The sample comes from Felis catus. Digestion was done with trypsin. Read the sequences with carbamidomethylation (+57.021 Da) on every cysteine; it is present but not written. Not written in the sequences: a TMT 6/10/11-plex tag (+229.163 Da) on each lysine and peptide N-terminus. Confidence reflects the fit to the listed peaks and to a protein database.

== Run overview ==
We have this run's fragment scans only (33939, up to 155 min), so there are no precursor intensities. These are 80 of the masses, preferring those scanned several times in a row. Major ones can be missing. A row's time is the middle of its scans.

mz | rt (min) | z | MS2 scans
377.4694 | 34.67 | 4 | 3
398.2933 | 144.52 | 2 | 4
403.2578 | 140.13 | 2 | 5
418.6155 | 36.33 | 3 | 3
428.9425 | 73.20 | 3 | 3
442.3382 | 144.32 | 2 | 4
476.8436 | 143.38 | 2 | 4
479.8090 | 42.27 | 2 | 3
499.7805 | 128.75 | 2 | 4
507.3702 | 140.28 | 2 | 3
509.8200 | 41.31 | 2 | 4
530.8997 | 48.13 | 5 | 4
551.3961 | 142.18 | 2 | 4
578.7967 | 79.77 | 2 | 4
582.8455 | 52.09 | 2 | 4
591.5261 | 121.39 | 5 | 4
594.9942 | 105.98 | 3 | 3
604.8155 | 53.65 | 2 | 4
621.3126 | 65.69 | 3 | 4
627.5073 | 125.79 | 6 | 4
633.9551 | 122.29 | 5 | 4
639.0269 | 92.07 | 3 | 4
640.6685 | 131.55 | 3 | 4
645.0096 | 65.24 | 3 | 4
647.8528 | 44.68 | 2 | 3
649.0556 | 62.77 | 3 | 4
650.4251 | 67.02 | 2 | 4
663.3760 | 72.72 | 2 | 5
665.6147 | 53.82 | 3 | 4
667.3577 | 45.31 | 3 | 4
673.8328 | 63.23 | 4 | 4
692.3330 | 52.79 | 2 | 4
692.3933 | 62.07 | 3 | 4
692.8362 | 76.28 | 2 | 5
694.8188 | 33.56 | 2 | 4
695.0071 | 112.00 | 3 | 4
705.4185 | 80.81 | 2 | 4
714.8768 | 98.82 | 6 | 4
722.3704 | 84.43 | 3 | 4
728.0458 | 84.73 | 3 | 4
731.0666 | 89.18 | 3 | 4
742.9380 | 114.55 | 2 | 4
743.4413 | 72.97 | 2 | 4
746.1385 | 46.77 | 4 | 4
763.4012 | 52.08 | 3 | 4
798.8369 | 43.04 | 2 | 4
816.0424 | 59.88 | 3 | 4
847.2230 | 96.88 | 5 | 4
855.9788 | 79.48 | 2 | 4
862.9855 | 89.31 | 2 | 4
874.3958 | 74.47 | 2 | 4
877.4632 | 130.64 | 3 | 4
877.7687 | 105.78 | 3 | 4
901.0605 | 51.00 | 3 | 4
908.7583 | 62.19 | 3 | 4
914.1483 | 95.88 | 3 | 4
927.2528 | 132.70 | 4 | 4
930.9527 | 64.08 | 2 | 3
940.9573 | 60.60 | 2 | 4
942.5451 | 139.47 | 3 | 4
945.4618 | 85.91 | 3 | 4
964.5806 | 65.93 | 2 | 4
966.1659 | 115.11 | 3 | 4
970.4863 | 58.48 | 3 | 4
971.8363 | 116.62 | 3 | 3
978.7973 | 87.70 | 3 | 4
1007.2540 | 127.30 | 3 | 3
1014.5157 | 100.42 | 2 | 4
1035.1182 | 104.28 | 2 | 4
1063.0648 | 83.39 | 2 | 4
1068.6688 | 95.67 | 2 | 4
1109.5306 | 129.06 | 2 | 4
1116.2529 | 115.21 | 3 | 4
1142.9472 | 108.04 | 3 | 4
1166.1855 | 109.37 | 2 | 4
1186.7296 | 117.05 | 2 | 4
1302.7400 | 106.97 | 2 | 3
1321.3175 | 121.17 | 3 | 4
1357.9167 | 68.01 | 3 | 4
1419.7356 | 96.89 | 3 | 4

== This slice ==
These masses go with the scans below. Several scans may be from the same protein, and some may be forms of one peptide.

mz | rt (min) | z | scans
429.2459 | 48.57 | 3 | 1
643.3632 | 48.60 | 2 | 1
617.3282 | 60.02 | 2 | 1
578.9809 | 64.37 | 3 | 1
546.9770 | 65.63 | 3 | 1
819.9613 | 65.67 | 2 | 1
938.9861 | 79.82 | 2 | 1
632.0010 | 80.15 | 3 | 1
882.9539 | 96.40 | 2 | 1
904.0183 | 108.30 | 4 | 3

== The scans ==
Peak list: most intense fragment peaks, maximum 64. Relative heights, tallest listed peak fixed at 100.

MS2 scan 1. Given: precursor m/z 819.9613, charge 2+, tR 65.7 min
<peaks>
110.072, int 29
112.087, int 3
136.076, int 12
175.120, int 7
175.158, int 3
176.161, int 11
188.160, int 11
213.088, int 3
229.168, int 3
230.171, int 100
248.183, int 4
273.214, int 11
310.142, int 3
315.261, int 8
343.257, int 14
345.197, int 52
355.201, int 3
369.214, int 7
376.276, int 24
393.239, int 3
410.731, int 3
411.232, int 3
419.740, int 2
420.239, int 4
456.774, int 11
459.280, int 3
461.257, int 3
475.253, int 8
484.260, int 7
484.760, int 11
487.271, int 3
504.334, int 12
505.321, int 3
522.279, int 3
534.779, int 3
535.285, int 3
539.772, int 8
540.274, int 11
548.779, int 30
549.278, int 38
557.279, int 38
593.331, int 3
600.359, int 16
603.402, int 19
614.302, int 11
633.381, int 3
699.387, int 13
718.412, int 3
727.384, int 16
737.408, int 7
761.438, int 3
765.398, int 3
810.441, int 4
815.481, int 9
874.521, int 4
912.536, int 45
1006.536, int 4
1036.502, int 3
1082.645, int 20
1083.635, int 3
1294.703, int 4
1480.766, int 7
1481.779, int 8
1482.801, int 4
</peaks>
Peak assignments:
m/z 230.17: tag ion
m/z 310.14: internal-PPD
m/z 345.20: b1
m/z 376.28: y1
m/z 456.77: y6^2
m/z 504.33: y2
m/z 557.28: b3
m/z 603.40: y3
m/z 614.30: b4
m/z 699.39: a5
m/z 727.38: b5
m/z 815.48: y5
m/z 912.54: y6
m/z 1036.50: b8
m/z 1082.65: y8
m/z 1294.70: y10
Matches:
- DPN[+0.9840]GLPPDVQK: very high, 99%
Source protein: Retinol binding protein 4 (RBP4, M5AXY1)

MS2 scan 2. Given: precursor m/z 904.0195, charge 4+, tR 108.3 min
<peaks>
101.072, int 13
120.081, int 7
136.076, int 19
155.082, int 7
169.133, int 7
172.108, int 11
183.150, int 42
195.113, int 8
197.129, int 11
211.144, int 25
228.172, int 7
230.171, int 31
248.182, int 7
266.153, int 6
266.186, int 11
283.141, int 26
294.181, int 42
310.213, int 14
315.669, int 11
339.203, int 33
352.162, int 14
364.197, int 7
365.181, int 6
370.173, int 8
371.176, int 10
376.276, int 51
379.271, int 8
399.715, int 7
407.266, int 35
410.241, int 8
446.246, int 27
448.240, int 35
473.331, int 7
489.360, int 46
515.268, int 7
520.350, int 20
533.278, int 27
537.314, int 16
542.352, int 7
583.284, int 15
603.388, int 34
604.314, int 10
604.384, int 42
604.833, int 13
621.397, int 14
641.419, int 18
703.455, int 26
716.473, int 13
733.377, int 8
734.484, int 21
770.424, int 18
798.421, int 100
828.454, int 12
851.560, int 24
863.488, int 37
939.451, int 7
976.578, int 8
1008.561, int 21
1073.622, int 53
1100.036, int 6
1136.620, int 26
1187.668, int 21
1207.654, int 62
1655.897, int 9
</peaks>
Peak assignments: none made
Matches: no reliable match

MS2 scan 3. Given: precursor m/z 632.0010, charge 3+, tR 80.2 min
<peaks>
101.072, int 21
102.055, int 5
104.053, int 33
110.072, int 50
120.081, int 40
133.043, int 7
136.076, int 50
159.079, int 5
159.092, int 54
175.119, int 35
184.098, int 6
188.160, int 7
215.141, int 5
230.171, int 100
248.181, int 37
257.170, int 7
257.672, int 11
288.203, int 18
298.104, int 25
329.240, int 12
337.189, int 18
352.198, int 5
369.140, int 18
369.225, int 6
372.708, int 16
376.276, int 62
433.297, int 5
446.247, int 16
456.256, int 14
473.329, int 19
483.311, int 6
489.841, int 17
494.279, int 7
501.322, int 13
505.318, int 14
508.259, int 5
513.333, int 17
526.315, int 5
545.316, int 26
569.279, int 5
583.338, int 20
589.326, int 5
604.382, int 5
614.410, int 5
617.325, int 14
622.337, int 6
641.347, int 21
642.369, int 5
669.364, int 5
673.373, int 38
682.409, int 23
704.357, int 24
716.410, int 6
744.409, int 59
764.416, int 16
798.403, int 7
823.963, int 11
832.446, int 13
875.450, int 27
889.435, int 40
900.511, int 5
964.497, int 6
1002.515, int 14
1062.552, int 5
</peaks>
Peak assignments:
m/z 101.07: Imm-Q
m/z 102.06: Imm-E
m/z 104.05: Imm-M
m/z 175.12: y1
m/z 230.17: tag ion
m/z 288.20: y2
m/z 446.25: b2
m/z 545.32: b3
m/z 617.33: y5
m/z 673.37: b4
m/z 704.36: y6
m/z 716.41: a5
m/z 744.41: b5
m/z 889.44: y8
m/z 1002.52: y9
Matches:
- SEVQAM[+15.9949]LGQSAEELR with an M+1 precursor: high, 90%
Source protein: Apolipoprotein E (NOP53, A0ABI7Y791)

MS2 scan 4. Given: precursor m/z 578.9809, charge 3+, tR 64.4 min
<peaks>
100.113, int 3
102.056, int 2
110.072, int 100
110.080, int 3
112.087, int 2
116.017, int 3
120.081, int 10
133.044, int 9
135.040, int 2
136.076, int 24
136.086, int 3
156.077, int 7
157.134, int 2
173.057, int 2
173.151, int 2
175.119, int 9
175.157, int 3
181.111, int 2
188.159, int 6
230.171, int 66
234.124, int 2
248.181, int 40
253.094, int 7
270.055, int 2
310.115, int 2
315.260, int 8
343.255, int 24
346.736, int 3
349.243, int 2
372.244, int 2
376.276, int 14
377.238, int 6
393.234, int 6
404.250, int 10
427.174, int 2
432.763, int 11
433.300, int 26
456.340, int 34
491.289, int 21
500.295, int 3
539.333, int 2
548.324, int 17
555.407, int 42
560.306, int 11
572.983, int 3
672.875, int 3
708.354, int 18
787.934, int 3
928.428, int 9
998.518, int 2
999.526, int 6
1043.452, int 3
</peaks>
Peak assignments:
m/z 110.07: Imm-H
m/z 133.04: Imm-C(cam)
m/z 136.08: Imm-Y
m/z 173.06: internal-N[+0.9840]G
m/z 230.17: tag ion
m/z 253.09: internal-HN[+0.9840]
m/z 310.12: internal-HN[+0.9840]G
m/z 315.26: a1
m/z 343.26: b1
m/z 346.74: b4^2
m/z 376.28: y1
m/z 404.25: b5^2
m/z 432.76: b6^2
m/z 433.30: y2
m/z 456.34: b2
m/z 548.32: y3
m/z 555.41: b3
m/z 572.98: precursor-H2O^3
m/z 708.35: y4
Matches:
- LIVHN[+0.9840]GYCDGK: very high, 99%
Source protein: Retinol binding protein 4 (RBP4, M5AXY1)

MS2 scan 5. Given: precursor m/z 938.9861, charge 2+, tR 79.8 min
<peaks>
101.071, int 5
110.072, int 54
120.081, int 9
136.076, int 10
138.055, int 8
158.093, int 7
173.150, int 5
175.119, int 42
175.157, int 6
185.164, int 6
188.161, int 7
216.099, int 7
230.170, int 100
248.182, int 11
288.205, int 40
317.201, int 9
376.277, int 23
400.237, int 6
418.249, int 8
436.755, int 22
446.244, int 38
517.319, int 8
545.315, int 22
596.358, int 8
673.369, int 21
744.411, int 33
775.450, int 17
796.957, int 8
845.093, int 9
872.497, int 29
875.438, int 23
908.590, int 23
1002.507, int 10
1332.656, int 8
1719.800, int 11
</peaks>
Peak assignments:
m/z 101.07: Imm-Q
m/z 158.09: y1-NH3
m/z 175.12: y1
m/z 216.10: internal-QS
m/z 230.17: tag ion
m/z 288.21: y2
m/z 317.20: b1
m/z 418.25: a2
m/z 446.24: b2
m/z 517.32: a3
m/z 545.32: b3
m/z 673.37: b4
m/z 744.41: b5
m/z 875.44: b6
m/z 1002.51: y9
m/z 1332.66: y12
Matches:
- SEVQAMLGQSAEELR: very high, 99%
Source protein: Apolipoprotein E (NOP53, A0ABI7Y791)

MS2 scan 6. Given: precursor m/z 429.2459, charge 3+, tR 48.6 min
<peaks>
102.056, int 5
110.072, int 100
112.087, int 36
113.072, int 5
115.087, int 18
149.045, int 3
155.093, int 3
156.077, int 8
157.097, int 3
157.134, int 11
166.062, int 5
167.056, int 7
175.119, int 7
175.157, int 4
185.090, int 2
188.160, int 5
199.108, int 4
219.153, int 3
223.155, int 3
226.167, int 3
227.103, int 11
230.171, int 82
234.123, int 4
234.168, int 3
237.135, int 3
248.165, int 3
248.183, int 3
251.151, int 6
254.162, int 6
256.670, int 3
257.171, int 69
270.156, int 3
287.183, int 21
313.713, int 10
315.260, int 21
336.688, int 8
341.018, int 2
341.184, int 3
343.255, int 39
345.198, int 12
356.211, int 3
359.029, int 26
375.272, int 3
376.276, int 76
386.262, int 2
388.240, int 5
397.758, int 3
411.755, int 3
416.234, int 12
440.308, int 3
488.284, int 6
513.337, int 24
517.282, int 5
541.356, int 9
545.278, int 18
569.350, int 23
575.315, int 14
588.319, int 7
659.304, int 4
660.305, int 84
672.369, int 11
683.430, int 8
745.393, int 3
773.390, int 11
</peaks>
Peak assignments:
m/z 102.06: Imm-E
m/z 110.07: Imm-H
m/z 223.16: internal-LH-CO
m/z 230.17: tag ion
m/z 251.15: internal-LH
m/z 257.17: y2^2
m/z 313.71: y3^2
m/z 345.20: b1
m/z 376.28: y1
m/z 388.24: a2
m/z 416.23: b2
m/z 513.34: y2
m/z 517.28: a3
m/z 545.28: b3
m/z 660.31: b4
m/z 745.39: a5
m/z 773.39: b5
Matches:
- DAEDLHK: very high, 99%
Source protein: Apolipoprotein E (NOP53, A0ABI7Y791)

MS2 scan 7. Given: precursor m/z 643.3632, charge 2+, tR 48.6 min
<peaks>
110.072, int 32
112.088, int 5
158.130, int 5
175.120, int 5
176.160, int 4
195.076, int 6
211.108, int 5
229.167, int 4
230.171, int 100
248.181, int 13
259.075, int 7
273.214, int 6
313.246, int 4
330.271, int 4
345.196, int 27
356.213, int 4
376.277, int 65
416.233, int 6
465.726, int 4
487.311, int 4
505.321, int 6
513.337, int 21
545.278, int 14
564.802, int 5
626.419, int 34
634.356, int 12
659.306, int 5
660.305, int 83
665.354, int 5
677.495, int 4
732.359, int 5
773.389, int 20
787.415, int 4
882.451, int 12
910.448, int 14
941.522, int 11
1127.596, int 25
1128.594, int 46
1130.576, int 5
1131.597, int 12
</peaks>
Same neutral mass as scan 6, at another charge and at about the same time. Recurring here: that scan's b1, b2, b3, b4, b5, y1 and y2.
Peak assignments:
m/z 110.07: Imm-H
m/z 230.17: tag ion
m/z 345.20: b1
m/z 376.28: y1
m/z 416.23: b2
m/z 513.34: y2
m/z 545.28: b3
m/z 626.42: y3
m/z 634.36: precursor-H2O^2
m/z 660.31: b4
m/z 773.39: b5
m/z 882.45: a6
m/z 910.45: b6
m/z 941.52: y6
Matches:
- DAEDLHK: very high, 99%
Source protein: Apolipoprotein E (NOP53, A0ABI7Y791)

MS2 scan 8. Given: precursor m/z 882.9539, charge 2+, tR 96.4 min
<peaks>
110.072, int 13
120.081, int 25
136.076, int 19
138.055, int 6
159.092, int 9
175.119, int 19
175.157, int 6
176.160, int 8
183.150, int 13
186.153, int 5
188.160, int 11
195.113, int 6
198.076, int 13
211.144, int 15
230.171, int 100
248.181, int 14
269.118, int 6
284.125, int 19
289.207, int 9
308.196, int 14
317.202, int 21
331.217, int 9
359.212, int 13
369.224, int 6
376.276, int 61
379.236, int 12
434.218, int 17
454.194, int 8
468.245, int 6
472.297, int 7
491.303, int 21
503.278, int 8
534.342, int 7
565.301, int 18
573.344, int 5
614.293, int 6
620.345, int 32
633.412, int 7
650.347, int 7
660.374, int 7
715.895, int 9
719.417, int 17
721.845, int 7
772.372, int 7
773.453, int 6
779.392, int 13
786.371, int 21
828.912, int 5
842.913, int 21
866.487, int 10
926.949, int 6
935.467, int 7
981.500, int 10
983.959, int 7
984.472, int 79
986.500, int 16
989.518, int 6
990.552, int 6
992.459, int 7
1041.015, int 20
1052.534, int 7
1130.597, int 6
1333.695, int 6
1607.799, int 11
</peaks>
Peak assignments:
m/z 120.08: Imm-F
m/z 159.09: Imm-W
m/z 175.12: y1
m/z 230.17: tag ion
m/z 289.21: a1
m/z 317.20: b1
m/z 434.22: y3
m/z 503.28: b2
m/z 650.35: b3
m/z 779.39: b4
m/z 986.50: y8
m/z 989.52: b6
Matches:
- SWFEPLVQDMQR: very high, 99%
Source protein: Apolipoprotein E (NOP53, A0ABI7Y791)
Probable second peptide in the scan: ELTSLLEDVSAK, charge 2, m/z 882.02; its peaks: y1 376.28, b2 472.30, y3 534.34, b3 573.34, y4 633.41, b4 660.37, b5 773.45

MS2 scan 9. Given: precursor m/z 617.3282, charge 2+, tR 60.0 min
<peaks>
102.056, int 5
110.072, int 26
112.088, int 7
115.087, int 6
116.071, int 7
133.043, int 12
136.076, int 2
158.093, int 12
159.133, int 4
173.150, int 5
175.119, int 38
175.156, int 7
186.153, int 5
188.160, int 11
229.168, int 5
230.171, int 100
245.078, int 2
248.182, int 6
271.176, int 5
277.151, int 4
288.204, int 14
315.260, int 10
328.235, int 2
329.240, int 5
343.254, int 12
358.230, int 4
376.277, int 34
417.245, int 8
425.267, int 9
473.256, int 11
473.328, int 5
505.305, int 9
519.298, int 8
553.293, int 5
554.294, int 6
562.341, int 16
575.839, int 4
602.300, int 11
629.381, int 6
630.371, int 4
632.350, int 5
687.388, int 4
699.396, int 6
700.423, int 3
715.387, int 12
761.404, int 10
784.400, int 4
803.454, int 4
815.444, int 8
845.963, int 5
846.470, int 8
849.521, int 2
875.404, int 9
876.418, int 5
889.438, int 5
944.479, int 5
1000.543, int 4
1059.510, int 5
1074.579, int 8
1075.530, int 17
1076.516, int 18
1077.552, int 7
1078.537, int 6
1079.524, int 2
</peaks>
Peak assignments:
m/z 102.06: Imm-E
m/z 112.09: Imm-R-NH3
m/z 133.04: Imm-C(cam)
m/z 158.09: y1-NH3
m/z 175.12: y1
m/z 230.17: tag ion
m/z 358.23: b1
m/z 473.26: b2
m/z 602.30: b3
m/z 632.35: y5
m/z 687.39: a4
m/z 715.39: b4
m/z 761.40: y6
m/z 875.40: b5
m/z 876.42: y7
Matches:
- QDELCLAR: high, 95%
- QDELCALR: very low, 5%
Source protein: Retinol binding protein 4 (RBP4, M5AXY1)
Probable second peptide in the scan: ITANADELR, charge 2, m/z 616.35; its peaks: y2 288.20, y3 417.25, b4 629.38, b5 700.42, b6 815.44, y8 889.44

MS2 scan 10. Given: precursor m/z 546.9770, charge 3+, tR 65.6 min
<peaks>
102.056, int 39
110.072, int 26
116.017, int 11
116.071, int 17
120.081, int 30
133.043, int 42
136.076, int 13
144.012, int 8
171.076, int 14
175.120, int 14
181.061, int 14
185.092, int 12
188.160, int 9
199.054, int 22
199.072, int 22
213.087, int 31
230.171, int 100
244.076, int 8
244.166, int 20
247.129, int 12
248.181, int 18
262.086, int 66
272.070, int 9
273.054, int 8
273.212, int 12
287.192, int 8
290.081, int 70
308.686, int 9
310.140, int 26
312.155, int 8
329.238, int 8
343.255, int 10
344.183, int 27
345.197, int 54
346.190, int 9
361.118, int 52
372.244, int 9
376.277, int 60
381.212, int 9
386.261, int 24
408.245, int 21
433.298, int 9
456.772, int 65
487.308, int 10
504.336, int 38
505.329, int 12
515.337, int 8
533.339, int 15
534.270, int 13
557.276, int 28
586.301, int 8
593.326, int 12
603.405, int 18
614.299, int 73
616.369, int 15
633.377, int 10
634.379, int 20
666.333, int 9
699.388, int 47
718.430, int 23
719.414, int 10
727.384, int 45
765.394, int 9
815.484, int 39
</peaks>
Same neutral mass as scan 1, at another charge and at about the same time. The peaks in common include scan 1's b3, b4, b5, y1, y2, y3, y5 and y6^2.
Peak assignments:
m/z 230.17: tag ion
m/z 310.14: internal-PPD
m/z 312.16: internal-PDV
m/z 345.20: b1
m/z 376.28: y1
m/z 408.25: y5^2
m/z 456.77: y6^2
m/z 487.31: y2-NH3
m/z 504.34: y2
m/z 557.28: b3
m/z 586.30: a4
m/z 603.41: y3
m/z 614.30: b4
m/z 699.39: a5
m/z 718.43: y4
m/z 727.38: b5
m/z 815.48: y5
Matches:
- DPN[+0.9840]GLPPDVQK: very high, 98%
Source protein: Retinol binding protein 4 (RBP4, M5AXY1)

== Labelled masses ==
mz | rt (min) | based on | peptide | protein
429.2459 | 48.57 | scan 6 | DAEDLHK | NOP53
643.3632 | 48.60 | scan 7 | DAEDLHK | NOP53
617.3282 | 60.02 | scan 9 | QDELCLAR | RBP4
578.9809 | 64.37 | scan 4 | LIVHN[+0.9840]GYCDGK | RBP4
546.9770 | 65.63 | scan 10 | DPN[+0.9840]GLPPDVQK | RBP4
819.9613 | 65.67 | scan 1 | DPN[+0.9840]GLPPDVQK | RBP4
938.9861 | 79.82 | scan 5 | SEVQAMLGQSAEELR | NOP53
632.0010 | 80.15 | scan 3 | SEVQAM[+15.9949]LGQSAEELR with an M+1 precursor | NOP53
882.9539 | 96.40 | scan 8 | SWFEPLVQDMQR | NOP53
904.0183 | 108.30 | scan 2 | unassigned | -

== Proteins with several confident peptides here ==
- Scans 1, 4, 9 and 10: 3 peptides of Retinol binding protein 4 (RBP4, M5AXY1). These scans cover residues 158-168, 174-181 and 185-195 of its 201 residues.
- Scans 3, 5, 6, 7 and 8: 3 peptides of Apolipoprotein E (NOP53, A0ABI7Y791). These scans cover residues 125-139, 156-162 and 257-268 of its 293 residues.